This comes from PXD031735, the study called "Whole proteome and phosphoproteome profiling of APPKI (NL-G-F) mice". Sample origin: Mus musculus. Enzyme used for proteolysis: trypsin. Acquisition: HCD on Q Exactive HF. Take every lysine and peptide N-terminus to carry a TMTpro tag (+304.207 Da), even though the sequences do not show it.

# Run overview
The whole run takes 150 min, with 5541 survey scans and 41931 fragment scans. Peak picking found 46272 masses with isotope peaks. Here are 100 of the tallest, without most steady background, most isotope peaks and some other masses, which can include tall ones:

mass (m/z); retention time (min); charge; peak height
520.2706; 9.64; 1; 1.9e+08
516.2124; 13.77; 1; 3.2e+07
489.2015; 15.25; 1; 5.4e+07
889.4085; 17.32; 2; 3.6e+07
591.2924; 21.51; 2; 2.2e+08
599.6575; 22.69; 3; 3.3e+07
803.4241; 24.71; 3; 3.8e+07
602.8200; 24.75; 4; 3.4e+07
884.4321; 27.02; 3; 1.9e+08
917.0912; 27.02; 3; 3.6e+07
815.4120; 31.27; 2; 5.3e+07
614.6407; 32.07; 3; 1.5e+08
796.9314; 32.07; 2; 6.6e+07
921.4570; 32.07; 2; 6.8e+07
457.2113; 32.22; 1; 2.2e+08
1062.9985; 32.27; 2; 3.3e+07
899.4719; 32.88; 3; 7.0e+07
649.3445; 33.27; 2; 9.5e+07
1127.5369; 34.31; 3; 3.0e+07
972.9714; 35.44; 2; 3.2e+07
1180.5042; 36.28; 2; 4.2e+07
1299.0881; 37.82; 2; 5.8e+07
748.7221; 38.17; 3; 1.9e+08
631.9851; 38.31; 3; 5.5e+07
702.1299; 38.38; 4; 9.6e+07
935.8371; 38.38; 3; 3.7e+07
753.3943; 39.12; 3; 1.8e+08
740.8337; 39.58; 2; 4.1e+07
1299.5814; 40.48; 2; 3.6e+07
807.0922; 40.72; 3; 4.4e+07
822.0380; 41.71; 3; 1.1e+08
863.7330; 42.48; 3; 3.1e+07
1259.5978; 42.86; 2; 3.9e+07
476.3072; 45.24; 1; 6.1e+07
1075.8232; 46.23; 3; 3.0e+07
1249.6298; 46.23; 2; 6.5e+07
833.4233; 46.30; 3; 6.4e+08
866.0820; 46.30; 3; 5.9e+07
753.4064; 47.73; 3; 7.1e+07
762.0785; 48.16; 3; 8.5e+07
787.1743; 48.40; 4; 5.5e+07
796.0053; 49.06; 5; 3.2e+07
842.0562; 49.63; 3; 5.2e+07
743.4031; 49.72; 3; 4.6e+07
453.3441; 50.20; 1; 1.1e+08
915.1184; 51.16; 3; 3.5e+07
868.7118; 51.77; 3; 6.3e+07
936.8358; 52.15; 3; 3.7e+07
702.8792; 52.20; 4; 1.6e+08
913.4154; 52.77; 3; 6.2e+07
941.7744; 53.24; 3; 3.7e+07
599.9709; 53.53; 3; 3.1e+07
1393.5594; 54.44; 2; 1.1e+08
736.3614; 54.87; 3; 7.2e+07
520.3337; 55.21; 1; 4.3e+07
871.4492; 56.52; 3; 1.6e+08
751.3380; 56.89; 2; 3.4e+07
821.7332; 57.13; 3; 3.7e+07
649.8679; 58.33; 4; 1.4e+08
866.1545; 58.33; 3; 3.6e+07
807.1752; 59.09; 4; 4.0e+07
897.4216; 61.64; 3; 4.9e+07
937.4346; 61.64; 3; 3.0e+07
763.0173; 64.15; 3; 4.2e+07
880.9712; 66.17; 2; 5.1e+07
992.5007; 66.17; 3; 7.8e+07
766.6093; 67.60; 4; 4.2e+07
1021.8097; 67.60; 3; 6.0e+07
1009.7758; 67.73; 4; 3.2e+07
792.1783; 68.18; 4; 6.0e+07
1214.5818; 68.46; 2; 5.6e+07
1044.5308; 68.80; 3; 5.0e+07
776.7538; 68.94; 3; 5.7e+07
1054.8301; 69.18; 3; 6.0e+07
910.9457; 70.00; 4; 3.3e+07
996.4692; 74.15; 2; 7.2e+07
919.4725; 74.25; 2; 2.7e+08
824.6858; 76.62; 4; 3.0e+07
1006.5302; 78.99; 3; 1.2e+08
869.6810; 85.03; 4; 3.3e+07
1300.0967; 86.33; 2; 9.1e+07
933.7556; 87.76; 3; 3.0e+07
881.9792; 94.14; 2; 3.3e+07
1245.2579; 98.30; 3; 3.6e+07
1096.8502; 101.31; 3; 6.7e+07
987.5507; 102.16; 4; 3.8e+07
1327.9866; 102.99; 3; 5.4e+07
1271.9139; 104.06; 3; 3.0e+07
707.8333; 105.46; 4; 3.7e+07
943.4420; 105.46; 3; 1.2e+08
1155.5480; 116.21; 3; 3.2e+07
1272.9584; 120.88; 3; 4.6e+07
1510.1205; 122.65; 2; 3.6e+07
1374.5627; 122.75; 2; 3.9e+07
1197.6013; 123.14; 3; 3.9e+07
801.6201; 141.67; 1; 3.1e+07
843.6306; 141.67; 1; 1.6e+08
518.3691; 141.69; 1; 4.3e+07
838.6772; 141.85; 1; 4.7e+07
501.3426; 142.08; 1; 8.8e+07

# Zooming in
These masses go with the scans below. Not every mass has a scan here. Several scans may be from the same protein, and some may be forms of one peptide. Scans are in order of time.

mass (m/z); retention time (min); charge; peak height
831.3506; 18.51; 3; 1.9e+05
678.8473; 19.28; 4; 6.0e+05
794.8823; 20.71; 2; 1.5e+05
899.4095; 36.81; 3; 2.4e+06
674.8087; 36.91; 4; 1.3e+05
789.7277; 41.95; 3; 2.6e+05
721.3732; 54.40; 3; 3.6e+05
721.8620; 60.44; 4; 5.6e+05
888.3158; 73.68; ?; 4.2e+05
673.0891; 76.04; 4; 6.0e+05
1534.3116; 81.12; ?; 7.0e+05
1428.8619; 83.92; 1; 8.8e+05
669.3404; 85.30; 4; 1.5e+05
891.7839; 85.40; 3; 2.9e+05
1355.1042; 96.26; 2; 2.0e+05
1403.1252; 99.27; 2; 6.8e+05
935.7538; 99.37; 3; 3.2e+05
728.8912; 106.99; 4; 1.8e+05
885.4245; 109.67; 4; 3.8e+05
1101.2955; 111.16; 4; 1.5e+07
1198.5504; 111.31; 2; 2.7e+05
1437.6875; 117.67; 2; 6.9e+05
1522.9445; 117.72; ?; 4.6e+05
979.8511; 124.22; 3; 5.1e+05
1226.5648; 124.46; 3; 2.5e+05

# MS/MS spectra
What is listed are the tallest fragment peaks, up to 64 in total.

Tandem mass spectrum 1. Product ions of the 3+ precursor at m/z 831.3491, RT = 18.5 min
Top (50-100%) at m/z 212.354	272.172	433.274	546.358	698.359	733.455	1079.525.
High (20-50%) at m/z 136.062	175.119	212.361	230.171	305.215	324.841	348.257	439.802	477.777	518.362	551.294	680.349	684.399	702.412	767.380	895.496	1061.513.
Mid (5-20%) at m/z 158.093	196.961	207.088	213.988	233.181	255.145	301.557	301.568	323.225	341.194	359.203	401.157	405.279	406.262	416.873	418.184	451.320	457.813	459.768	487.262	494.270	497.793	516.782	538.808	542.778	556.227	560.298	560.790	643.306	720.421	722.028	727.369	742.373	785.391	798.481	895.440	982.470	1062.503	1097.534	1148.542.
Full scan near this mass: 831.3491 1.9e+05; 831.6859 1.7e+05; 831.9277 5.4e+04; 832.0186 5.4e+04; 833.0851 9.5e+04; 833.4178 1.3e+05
Possible sequences: {"QLSS[Phospho]PNHS[Phospho]PSQS[Phospho]PNQSPR": "60%", "QLS[Phospho]SPNHS[Phospho]PSQS[Phospho]PNQSPR": "25%"}
The peaks do not settle the modification site.
Interpreted peaks, assuming the first: y1 = 175.119; y2 = 272.172; y3 = 359.203; y4 = 487.262; y6 = 698.359; b1 = 433.274; b2 = 546.358; b7 = 1148.542; y1-NH3 = 158.093; y2-NH3 = 255.145; y3-H2O = 341.194; y6-H2O = 680.349; y7-H3PO4 = 767.380; y8-H3PO4 = 895.440; y9-H3PO4 = 982.470; y10-H3PO4 = 1079.525; b4-H3PO4 = 702.412; a1 = 405.279; a2 = 518.362; cleaved tag = 305.215

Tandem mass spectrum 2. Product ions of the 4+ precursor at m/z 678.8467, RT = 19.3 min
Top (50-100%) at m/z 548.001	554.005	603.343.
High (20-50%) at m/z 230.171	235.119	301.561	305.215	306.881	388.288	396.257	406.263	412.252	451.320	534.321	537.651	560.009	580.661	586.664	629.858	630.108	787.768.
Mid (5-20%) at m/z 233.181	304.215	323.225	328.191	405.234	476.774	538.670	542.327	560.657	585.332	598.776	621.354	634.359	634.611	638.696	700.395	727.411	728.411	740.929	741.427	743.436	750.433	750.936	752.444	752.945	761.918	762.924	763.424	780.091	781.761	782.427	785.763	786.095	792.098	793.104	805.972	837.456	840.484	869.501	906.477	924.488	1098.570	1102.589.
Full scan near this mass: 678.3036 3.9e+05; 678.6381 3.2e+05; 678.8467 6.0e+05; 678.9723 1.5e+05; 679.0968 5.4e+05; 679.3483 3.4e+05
Possible sequences: {"TQS[Phospho]PHS[Phospho]PKEESERK": "99%"}
Interpreted peaks: y1 = 451.320; y2++ = 304.215; y4++ = 412.252; y5++ = 476.774; y8++ = 805.972; y8+++ = 537.651; b1 = 406.263; b2 = 534.321; y9-H3PO4++ = 840.484; b3-H3PO4 = 603.343; b4-H3PO4 = 700.395; b5-H3PO4 = 837.456; cleaved tag = 305.215

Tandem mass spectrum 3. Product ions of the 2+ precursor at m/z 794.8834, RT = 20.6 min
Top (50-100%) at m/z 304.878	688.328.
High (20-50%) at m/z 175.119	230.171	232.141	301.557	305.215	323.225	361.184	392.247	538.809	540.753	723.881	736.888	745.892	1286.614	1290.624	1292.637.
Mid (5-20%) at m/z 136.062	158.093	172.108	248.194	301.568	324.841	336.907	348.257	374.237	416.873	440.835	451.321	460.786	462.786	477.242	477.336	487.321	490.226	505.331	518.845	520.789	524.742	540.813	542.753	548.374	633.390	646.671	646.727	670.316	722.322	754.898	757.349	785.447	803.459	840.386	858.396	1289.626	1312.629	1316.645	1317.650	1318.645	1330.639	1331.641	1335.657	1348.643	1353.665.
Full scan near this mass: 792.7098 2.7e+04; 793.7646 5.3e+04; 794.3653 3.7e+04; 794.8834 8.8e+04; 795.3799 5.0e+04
Possible sequences: {"SIQTS[Phospho]PTEEGR": "98%"}
Interpreted peaks: y1 = 175.119; y2 = 232.141; y3 = 361.184; y4 = 490.226; y6 = 688.328; b1 = 392.247; b2 = 505.331; b3 = 633.390; y1-NH3 = 158.093; y6-H2O = 670.316; y7-H3PO4 = 757.349; y8-H3PO4 = 858.396; b2-H2O = 487.321; b5-H3PO4 = 803.459; a2 = 477.336; parent-H3PO4++ = 745.892; cleaved tag = 305.215

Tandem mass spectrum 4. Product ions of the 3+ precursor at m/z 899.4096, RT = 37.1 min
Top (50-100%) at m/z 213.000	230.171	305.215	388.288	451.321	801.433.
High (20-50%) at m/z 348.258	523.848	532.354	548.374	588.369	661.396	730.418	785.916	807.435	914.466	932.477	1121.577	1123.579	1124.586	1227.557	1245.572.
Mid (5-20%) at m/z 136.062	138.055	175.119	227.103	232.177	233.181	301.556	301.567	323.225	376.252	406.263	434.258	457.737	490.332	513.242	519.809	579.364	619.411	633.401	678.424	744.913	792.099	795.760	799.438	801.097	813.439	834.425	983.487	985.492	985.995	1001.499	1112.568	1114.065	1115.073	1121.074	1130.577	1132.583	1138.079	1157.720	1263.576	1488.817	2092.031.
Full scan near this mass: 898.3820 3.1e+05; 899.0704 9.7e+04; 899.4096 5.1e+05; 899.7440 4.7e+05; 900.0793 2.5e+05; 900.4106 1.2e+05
Possible sequences: {"ARES[Phospho]S[Phospho]DS[Phospho]EDEYKK": "90%"}
Interpreted peaks: y1 = 451.321; y3++ = 523.848; y4++ = 588.369; b1 = 376.252; b2 = 532.354; b3 = 661.396; y4-H2O = 1157.720; y4-H2O++ = 579.364; y7-H3PO4 = 1488.817; y7-H3PO4++ = 744.913; b4-H3PO4 = 730.418; a1 = 348.258; a3 = 633.401; cleaved tag = 305.215

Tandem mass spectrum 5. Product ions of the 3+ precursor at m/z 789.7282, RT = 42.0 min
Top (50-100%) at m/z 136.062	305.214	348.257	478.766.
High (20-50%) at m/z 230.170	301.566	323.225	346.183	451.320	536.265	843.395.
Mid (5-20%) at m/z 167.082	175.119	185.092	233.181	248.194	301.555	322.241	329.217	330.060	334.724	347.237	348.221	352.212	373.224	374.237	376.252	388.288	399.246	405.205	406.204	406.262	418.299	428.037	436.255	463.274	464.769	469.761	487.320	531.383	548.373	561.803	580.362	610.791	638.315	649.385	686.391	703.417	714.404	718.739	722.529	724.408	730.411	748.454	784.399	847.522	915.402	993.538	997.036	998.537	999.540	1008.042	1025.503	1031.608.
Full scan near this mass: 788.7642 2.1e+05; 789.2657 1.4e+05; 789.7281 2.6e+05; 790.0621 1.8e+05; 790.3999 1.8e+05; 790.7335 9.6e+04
Possible sequences: {"AGGGRPSS[Phospho]PSPSVVS[Phospho]EK": "85%", "AGGGRPS[Phospho]SPSPSVVS[Phospho]EK": "10%"}
The peaks do not settle the modification site.
Interpreted peaks, assuming the first: y1 = 451.320; y2 = 580.362; b1 = 376.252; b5 = 703.417; b5++ = 352.212; y3-H3PO4 = 649.385; y4-H3PO4 = 748.454; y5-H3PO4 = 847.522; y7-H3PO4 = 1031.608; b5-NH3 = 686.391; b8-H3PO4++ = 478.766; b10-H2O++ = 610.791; a1 = 348.257; cleaved tag = 305.214

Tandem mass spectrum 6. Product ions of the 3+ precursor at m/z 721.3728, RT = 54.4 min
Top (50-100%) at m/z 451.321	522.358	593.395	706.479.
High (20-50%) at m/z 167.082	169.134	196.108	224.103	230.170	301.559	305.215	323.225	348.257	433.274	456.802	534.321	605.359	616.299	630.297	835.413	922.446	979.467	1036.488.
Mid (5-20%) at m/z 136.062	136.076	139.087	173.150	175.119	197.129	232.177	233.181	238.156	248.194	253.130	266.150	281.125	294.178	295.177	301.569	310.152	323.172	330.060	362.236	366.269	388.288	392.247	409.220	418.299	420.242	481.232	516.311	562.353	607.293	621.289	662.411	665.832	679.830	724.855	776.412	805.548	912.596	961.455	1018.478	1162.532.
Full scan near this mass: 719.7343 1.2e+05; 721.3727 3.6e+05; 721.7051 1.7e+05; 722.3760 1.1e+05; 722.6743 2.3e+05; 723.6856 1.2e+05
Possible sequences: {"GATADDSGGGS[Phospho]PVLAAK": "99%"}
Interpreted peaks: y1 = 451.321; y2 = 522.358; y3 = 593.395; y4 = 706.479; y5 = 805.548; b1 = 362.236; b2 = 433.274; b3 = 534.321; b4 = 605.359; b6 = 835.413; b7 = 922.446; b8 = 979.467; b9 = 1036.488; b3-H2O = 516.311; b8-H2O = 961.455; b9-H2O = 1018.478; b11-H3PO4 = 1162.532; int(PV-CO) = 169.134; int(PV) = 197.129; cleaved tag = 305.215

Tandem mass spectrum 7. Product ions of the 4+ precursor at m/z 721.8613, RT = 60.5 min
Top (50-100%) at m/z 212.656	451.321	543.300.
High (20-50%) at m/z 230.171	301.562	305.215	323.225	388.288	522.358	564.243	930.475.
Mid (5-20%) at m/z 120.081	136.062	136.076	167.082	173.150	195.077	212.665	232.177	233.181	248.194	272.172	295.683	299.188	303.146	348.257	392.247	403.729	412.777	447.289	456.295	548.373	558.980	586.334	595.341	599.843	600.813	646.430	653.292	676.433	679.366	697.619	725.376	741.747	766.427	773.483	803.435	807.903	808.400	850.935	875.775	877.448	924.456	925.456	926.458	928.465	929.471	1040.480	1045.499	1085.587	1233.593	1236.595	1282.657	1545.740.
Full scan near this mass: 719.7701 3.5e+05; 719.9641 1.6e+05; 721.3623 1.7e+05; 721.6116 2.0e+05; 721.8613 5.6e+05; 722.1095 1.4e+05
Possible sequences: {"SKS[Phospho]YDEGLDDYREDAK selected as M+1": "95%"}
Interpreted peaks: y1 = 451.321; y2 = 522.358; y4 = 766.427; y6 = 1085.587; y6++ = 543.300; y7++ = 600.813; y11++ = 807.903; b1 = 392.247; b2++ = 412.777; b3-H3PO4++ = 447.289; b5-H3PO4++ = 586.334; b7-H3PO4++ = 679.366; b10-H3PO4++ = 850.935; int(DYRE) = 564.243; imm(Y) = 136.076; cleaved tag = 305.215; y11++ M+1 = 808.400

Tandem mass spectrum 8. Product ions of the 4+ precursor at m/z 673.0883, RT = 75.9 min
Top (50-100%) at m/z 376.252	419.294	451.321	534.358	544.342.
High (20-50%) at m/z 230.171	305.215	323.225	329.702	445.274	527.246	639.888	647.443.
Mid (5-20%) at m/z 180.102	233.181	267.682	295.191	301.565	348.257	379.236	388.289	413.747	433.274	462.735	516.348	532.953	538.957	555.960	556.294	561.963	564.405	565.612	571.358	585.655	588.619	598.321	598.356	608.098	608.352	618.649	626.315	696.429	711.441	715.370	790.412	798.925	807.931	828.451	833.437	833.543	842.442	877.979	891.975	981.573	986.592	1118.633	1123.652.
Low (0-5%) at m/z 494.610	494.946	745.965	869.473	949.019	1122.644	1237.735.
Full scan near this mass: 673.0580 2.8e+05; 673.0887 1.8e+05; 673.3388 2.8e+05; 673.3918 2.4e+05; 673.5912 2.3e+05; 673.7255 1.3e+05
Possible sequences: {"QRS[Phospho]VS[Phospho]QERLEDSVLM[Oxidation]K": "70%", "QRS[Phospho]VSQERLEDS[Phospho]VLM[Oxidation]K": "30%"}
The peaks do not settle the modification site.
Interpreted peaks, assuming the first: y1 = 451.321; y2 = 598.356; y3 = 711.441; b1 = 433.274; b2++ = 295.191; y2-CH4SO = 534.358; y3-CH4SO = 647.443; y5-CH4SO = 833.543; b2-H2O = 571.358; b3-H3PO4++ = 329.702; b4-H3PO4++ = 379.236; b5-H3PO4++ = 462.735; cleaved tag = 305.215

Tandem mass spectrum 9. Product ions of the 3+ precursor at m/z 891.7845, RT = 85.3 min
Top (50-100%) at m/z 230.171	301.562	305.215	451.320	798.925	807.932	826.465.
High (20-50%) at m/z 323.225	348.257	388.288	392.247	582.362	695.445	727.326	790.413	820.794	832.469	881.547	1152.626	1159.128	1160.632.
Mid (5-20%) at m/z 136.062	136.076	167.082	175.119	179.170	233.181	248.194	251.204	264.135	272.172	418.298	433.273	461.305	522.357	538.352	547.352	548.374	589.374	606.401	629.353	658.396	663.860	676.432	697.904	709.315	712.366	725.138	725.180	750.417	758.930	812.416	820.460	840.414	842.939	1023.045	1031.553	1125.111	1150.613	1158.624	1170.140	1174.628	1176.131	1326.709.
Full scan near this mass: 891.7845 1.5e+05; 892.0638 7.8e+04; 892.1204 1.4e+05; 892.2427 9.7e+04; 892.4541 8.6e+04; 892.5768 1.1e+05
Possible sequences: {"QRS[Phospho]VSQERLEDS[Phospho]VLMK": "80%", "QRSVS[Phospho]QERLEDS[Phospho]VLMK": "20%"}
The peaks do not settle the modification site.
Interpreted peaks, assuming the first: y1 = 451.320; y2 = 582.362; y3 = 695.445; b1 = 433.273; b2 = 589.374; b3-H3PO4 = 658.396; b8-H3PO4++ = 629.353; b10-H3PO4++ = 750.417; b11-H3PO4++ = 807.932; cleaved tag = 305.215

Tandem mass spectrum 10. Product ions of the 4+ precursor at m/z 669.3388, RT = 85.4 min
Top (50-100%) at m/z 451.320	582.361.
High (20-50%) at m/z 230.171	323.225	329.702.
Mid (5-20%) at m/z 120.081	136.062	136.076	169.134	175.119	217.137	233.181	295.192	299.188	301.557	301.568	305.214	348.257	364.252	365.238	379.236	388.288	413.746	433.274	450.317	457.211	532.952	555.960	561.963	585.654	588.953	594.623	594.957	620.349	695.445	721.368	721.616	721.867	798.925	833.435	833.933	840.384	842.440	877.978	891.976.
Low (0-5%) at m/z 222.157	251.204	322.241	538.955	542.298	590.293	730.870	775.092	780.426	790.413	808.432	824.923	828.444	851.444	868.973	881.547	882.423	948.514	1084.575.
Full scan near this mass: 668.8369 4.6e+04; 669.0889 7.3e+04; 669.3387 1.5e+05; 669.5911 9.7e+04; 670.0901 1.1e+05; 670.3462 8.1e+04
Possible sequences: {"QRS[Phospho]VS[Phospho]QERLEDSVLMK selected as M+1": "80%", "QRS[Phospho]VSQERLEDS[Phospho]VLMK selected as M+1": "15%"}
The peaks do not settle the modification site.
Interpreted peaks, assuming the first: y1 = 451.320; y2 = 582.361; y3 = 695.445; y5 = 881.547; b1 = 433.274; b2++ = 295.192; b3-H3PO4++ = 329.702; b4-H3PO4++ = 379.236; cleaved tag = 305.214

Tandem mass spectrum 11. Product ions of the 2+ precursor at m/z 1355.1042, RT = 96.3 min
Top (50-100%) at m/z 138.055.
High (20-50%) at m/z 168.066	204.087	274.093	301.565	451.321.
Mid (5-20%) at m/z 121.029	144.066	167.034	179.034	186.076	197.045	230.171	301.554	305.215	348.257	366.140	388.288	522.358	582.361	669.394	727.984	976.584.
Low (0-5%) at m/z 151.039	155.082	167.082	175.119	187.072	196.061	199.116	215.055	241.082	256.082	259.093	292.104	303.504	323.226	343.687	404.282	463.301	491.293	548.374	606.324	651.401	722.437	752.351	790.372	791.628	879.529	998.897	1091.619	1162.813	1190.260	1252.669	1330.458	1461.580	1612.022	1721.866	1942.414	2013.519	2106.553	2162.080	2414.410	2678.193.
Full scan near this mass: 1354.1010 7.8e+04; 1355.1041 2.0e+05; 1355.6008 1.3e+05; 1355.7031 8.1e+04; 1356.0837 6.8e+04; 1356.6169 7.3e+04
Possible sequences: {"WDS[Phospho]DNDEENEDPPISMK": "90%"}
Interpreted peaks: y1 = 451.321; y2 = 582.361; y3 = 669.394; y5 = 879.529; y6 = 976.584; y7 = 1091.619; b1 = 491.293; b2 = 606.324; b4-H3PO4 = 790.372; a1 = 463.301; cleaved tag = 305.215

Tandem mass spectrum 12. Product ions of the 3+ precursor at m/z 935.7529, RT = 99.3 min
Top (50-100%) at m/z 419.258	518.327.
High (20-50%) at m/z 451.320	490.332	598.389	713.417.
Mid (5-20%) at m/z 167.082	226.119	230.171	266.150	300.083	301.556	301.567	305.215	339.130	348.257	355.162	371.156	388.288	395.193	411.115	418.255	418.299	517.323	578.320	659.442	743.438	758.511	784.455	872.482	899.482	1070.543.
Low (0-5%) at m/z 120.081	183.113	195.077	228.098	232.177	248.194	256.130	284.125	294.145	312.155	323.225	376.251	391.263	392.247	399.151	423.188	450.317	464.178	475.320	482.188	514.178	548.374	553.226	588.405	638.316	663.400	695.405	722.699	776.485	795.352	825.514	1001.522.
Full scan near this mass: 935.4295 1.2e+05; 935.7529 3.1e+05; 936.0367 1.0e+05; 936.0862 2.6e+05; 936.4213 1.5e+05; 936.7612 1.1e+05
Possible sequences: {"NVPQEES[Phospho]LEDS[Phospho]DVDADFK": "99%"}
Interpreted peaks: y1 = 451.320; y2 = 598.389; y3 = 713.417; y4 = 784.455; y5 = 899.482; b1 = 419.258; b2 = 518.327; b4 = 743.438; b5 = 872.482; b6 = 1001.522; y3-H2O = 695.405; b7-H3PO4 = 1070.543; a1 = 391.263; a2 = 490.332; int(PQ) = 226.119; int(PQE) = 355.162; imm(F) = 120.081; cleaved tag = 305.215

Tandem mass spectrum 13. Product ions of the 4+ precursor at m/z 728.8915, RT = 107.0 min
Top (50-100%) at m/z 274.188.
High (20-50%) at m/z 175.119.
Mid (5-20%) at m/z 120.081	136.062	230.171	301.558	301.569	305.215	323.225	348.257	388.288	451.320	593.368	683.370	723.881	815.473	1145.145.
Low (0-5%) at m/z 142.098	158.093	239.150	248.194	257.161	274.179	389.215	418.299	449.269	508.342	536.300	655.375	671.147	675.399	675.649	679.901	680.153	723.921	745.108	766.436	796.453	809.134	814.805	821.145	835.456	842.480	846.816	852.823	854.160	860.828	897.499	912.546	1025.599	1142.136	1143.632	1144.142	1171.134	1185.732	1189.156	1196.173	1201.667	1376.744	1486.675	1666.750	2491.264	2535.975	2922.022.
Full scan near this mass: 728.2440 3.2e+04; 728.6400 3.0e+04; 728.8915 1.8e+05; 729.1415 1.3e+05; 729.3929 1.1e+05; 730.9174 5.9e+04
Possible sequences: {"GSSFLTSKDS[Phospho]S[Phospho]LKLDVR": "80%", "GSSFLTS[Phospho]KDS[Phospho]SLKLDVR": "10%", "GSSFLTS[Phospho]KDSS[Phospho]LKLDVR": "5%"}
The peaks do not settle the modification site.
Interpreted peaks, assuming the first: y1 = 175.119; y2 = 274.188; y3 = 389.215; b2 = 449.269; b3 = 536.300; b4 = 683.370; b5 = 796.453; b6 = 897.499; b9++ = 766.436; y1-NH3 = 158.093; y2-NH3 = 257.161; a4 = 655.375; imm(F) = 120.081; cleaved tag = 305.215

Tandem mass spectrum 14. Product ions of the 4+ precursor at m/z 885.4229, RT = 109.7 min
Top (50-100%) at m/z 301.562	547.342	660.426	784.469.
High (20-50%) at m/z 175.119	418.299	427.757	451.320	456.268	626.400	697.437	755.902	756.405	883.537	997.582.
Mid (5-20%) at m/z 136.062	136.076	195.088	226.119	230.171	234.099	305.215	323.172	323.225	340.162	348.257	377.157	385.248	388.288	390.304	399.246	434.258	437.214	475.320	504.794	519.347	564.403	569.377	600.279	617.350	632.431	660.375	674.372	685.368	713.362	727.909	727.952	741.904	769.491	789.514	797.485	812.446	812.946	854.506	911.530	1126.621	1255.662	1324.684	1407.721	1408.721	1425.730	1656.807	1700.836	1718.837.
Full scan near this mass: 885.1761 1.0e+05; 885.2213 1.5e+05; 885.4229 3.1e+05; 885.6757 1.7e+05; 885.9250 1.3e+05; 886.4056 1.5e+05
Possible sequences: {"LEIHGGPPQNYISS[Phospho]HTS[Phospho]EENVSAGPAILR selected as M+1": "55%", "LEIHGGPPQNYIS[Phospho]SHTS[Phospho]EENVSAGPAILR selected as M+1": "35%"}
The peaks do not settle the modification site.
Interpreted peaks, assuming the first: y1 = 175.119; y5 = 569.377; y6 = 626.400; y7 = 697.437; y8 = 784.469; y9 = 883.537; y10 = 997.582; y11 = 1126.621; y12 = 1255.662; b1 = 418.299; b2 = 547.342; b3 = 660.426; b4 = 797.485; b4++ = 399.246; b5 = 854.506; b5++ = 427.757; b6 = 911.530; b6++ = 456.268; b7++ = 504.794; b9++ = 617.350; b10++ = 674.372; b11++ = 755.902; b12++ = 812.446; y13-H3PO4 = 1324.684; y14-H3PO4 = 1425.730; a1 = 390.304; a2 = 519.347; a3 = 632.431; a4 = 769.491; int(HG) = 195.088; int(PQ) = 226.119; int(PPQ) = 323.172; int(PQN) = 340.162; int(EIHG) = 437.214; int(PPQNY) = 600.279; int(PPQNYI) = 713.362; imm(Y) = 136.076; cleaved tag = 305.215; b11++ M+1 = 756.405; b12++ M+1 = 812.946

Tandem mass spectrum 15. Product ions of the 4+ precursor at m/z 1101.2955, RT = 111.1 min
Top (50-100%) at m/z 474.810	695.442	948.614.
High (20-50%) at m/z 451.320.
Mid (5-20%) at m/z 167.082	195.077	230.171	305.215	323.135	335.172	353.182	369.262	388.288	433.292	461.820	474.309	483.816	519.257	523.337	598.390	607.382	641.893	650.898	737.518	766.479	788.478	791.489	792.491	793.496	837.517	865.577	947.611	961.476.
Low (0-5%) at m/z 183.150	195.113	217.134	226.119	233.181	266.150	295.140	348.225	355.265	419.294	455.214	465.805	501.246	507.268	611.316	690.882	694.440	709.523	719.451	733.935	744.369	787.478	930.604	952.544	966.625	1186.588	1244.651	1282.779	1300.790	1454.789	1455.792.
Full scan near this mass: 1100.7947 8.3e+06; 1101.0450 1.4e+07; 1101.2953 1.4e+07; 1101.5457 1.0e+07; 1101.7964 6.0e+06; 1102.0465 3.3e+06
Possible sequences: none found

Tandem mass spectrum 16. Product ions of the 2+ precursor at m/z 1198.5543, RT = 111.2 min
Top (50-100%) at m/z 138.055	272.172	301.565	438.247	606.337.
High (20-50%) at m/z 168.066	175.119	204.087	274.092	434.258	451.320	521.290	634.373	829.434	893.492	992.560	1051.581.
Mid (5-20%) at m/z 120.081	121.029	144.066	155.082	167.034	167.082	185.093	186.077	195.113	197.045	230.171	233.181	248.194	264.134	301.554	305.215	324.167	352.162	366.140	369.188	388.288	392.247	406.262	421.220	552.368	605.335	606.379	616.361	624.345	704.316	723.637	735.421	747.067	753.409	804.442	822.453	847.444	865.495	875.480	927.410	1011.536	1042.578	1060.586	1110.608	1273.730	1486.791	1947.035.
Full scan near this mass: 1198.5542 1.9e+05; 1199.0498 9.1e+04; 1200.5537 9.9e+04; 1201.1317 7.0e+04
Possible sequences: {"ESITSAVVS[Phospho]LPGS[Phospho]PAPS[Phospho]PR": "95%"}
Interpreted peaks: y1 = 175.119; y2 = 272.172; y6 = 704.316; b1 = 434.258; b2 = 521.290; b3 = 634.373; b4 = 735.421; b5 = 822.453; b6 = 893.492; b7 = 992.560; y4-H3PO4 = 438.247; y6-H3PO4 = 606.337; y9-H3PO4 = 927.410; b3-H2O = 616.361; b5-H2O = 804.442; b6-H2O = 875.480; b10-H3PO4 = 1273.730; a1 = 406.262; a3 = 606.379; a6 = 865.495; int(PG) = 155.082; cleaved tag = 305.215

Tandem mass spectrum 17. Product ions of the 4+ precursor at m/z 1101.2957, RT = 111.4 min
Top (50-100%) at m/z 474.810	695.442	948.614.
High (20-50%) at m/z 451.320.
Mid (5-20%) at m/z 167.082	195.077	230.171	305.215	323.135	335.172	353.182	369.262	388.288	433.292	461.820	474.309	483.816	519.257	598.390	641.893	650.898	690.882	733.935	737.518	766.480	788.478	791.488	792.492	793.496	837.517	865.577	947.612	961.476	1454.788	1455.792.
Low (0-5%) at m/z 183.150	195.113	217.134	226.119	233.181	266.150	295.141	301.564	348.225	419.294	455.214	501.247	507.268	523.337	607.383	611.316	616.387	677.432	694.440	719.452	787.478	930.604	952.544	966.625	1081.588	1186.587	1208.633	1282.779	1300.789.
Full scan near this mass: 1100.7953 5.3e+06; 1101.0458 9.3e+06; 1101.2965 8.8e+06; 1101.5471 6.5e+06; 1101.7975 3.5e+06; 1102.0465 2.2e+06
Possible sequences: unassigned

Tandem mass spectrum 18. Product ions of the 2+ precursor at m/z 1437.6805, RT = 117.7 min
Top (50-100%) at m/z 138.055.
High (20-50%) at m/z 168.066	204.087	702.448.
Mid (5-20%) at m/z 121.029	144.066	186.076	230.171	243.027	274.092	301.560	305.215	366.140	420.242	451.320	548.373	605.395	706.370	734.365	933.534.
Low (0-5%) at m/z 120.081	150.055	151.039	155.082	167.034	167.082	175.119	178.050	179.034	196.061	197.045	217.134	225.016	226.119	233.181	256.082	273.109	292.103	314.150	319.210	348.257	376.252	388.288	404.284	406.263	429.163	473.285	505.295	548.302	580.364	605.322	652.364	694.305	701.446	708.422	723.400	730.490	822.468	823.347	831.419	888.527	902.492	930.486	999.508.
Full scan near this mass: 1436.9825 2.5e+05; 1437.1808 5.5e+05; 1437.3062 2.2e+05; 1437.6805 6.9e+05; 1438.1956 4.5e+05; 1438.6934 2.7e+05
Possible sequences: {"DQGEPVS[Phospho]PSEDEPFSWPGPK selected as M+1": "70%", "DQGEPVSPSEDEPFS[Phospho]WPGPK selected as M+1": "25%"}
The peaks do not settle the modification site.
Interpreted peaks, assuming the first: y1 = 451.320; y2 = 548.373; y3 = 605.395; y4 = 702.448; y5 = 888.527; b1 = 420.242; b2 = 548.302; b3 = 605.322; b4 = 734.365; b5 = 831.419; b6 = 930.486; b7-H3PO4 = 999.508; a4 = 706.370; a6 = 902.492; int(PSED) = 429.163; imm(F) = 120.081; cleaved tag = 305.215

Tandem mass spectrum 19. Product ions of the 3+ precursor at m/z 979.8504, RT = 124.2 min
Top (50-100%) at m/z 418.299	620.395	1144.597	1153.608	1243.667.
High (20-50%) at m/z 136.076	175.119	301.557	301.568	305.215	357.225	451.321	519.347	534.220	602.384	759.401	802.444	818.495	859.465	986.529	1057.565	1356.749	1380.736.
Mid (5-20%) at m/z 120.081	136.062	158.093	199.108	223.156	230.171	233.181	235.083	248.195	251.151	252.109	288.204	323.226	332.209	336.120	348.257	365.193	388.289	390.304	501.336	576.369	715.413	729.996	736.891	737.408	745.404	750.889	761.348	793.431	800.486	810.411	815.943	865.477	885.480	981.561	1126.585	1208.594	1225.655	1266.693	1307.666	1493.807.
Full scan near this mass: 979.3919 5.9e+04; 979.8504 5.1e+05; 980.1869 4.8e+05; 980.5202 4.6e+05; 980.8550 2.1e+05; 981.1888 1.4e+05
Possible sequences: {"LTTPTYGDLNHLVSATM[Oxidation]SGVTTS[Dehydrated]LR": "75%"}
Interpreted peaks: y1 = 175.119; y2 = 288.204; y3 = 357.225; y7 = 715.413; y8 = 802.444; y12 = 1208.594; y13 = 1307.666; b1 = 418.299; b2 = 519.347; b3 = 620.395; b5 = 818.495; b6 = 981.561; b8 = 1153.608; b9 = 1266.693; b10 = 1380.736; b11++ = 759.401; b12++ = 815.943; b13++ = 865.477; y1-NH3 = 158.093; y9-CH4SO = 885.480; y11-CH4SO = 1057.565; y12-CH4SO = 1144.597; y13-CH4SO = 1243.667; y14-CH4SO = 1356.749; y15-CH4SO = 1493.807; b2-H2O = 501.336; b3-H2O = 602.384; b5-H2O = 800.486; b11-NH3++ = 750.889; b16-NH3++ = 986.529; a1 = 390.304; int(TP) = 199.108; int(HL-CO) = 223.156; int(HL) = 251.151; int(NH) = 252.109; int(YGD) = 336.120; int(LNH) = 365.193; int(PTYGD) = 534.220; imm(Y) = 136.076; cleaved tag = 305.215

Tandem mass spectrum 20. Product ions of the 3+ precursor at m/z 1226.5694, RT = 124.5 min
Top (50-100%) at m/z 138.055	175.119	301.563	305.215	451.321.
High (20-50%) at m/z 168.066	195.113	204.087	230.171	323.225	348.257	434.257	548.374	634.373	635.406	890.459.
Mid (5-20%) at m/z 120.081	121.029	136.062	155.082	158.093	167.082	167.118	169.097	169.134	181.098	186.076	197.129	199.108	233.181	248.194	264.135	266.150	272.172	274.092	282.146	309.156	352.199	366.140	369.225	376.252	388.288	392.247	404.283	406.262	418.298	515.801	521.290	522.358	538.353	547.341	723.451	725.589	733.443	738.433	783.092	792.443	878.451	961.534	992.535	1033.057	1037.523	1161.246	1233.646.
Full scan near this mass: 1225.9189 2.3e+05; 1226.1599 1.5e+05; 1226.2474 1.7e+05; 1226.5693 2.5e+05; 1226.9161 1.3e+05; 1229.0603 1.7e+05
Possible sequences: {"SELVS[Phospho]EGRPVETDSES[Phospho]EFPVFPTTLTSDR selected as M+2": "25%", "SELVS[Phospho]EGRPVETDS[Phospho]ESEFPVFPTTLTSDR selected as M+2": "20%", "SELVS[Phospho]EGRPVET[Phospho]DSESEFPVFPTTLTSDR selected as M+2": "20%", "SELVSEGRPVETDS[Phospho]ES[Phospho]EFPVFPTTLTSDR selected as M+2": "10%"}
The peaks do not settle the modification site.
Interpreted peaks, assuming the first: y1 = 175.119; y8 = 890.459; y9 = 1037.523; y11 = 1233.646; b1 = 392.247; b2 = 521.290; b3 = 634.373; b4 = 733.443; y1-NH3 = 158.093; imm(F) = 120.081; cleaved tag = 305.215

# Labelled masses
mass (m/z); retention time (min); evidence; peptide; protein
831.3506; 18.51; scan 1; QLSS[Phospho]PNHS[Phospho]PSQS[Phospho]PNQSPR (site uncertain); Fmn2
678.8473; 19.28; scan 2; TQS[Phospho]PHS[Phospho]PKEESERK; Arhgap21
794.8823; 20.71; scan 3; SIQTS[Phospho]PTEEGR; Fmn2
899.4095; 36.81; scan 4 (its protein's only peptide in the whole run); ARES[Phospho]S[Phospho]DS[Phospho]EDEYKK; Setd2 (rests on one peptide)
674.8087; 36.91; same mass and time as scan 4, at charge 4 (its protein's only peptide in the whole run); ARES[Phospho]S[Phospho]DS[Phospho]EDEYKK; Setd2 (rests on one peptide)
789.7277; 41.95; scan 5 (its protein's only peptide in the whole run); AGGGRPSS[Phospho]PSPSVVS[Phospho]EK (site uncertain); Cadps (rests on one peptide)
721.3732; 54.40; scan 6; GATADDSGGGS[Phospho]PVLAAK; Fmn2
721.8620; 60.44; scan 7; SKS[Phospho]YDEGLDDYREDAK selected as M+1; Arhgap21
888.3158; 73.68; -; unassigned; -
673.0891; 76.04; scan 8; QRS[Phospho]VS[Phospho]QERLEDSVLM[Oxidation]K (site uncertain); Arhgap21
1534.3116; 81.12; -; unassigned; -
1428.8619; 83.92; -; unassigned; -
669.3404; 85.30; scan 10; QRS[Phospho]VS[Phospho]QERLEDSVLMK selected as M+1 (site uncertain); Arhgap21
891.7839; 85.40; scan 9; QRS[Phospho]VSQERLEDS[Phospho]VLMK (site uncertain); Arhgap21
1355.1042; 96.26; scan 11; WDS[Phospho]DNDEENEDPPISMK; Dmxl1
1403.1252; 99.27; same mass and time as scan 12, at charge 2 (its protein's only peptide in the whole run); NVPQEES[Phospho]LEDS[Phospho]DVDADFK; Kpna3 (rests on one peptide)
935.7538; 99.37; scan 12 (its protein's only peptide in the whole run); NVPQEES[Phospho]LEDS[Phospho]DVDADFK; Kpna3 (rests on one peptide)
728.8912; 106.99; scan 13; GSSFLTSKDS[Phospho]S[Phospho]LKLDVR (site uncertain); Dmxl1
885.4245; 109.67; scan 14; LEIHGGPPQNYISS[Phospho]HTS[Phospho]EENVSAGPAILR selected as M+1 (site uncertain); Dmxl1
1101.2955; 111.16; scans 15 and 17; unassigned; -
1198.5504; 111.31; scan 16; ESITSAVVS[Phospho]LPGS[Phospho]PAPS[Phospho]PR; Fmn2
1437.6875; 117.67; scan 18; DQGEPVS[Phospho]PSEDEPFSWPGPK selected as M+1 (site uncertain); Arhgap21
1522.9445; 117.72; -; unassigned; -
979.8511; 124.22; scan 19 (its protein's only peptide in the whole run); LTTPTYGDLNHLVSATM[Oxidation]SGVTTS[Dehydrated]LR (uncertain); Tubb6, if the peptide is right (rests on one peptide)
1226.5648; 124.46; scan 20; SELVS[Phospho]EGRPVETDSES[Phospho]EFPVFPTTLTSDR selected as M+2 (only a guess); Arhgap21, if the peptide is right

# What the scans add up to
- Scans 1, 3, 6 and 16: 4 peptides of Formin-2 (Fmn2, Q9JL04). These scans cover residues 365-383, 402-419, 483-499 and 720-730 of its 1578 residues.
- Scans 2, 7, 8, 9, 10 and 18: 4 peptides of Rho GTPase-activating protein 21 (Arhgap21, Q6DFV3). These scans cover residues 36-55, 450-465, 873-888 and 1088-1101 of its 1945 residues. Scan 20 may belong here too.
- Scans 11, 13 and 14: 3 peptides of DmX-like protein 1 (Dmxl1, Q6PNC0). These scans cover residues 1894-1910, 1963-1979 and 2527-2555 of its 3013 residues.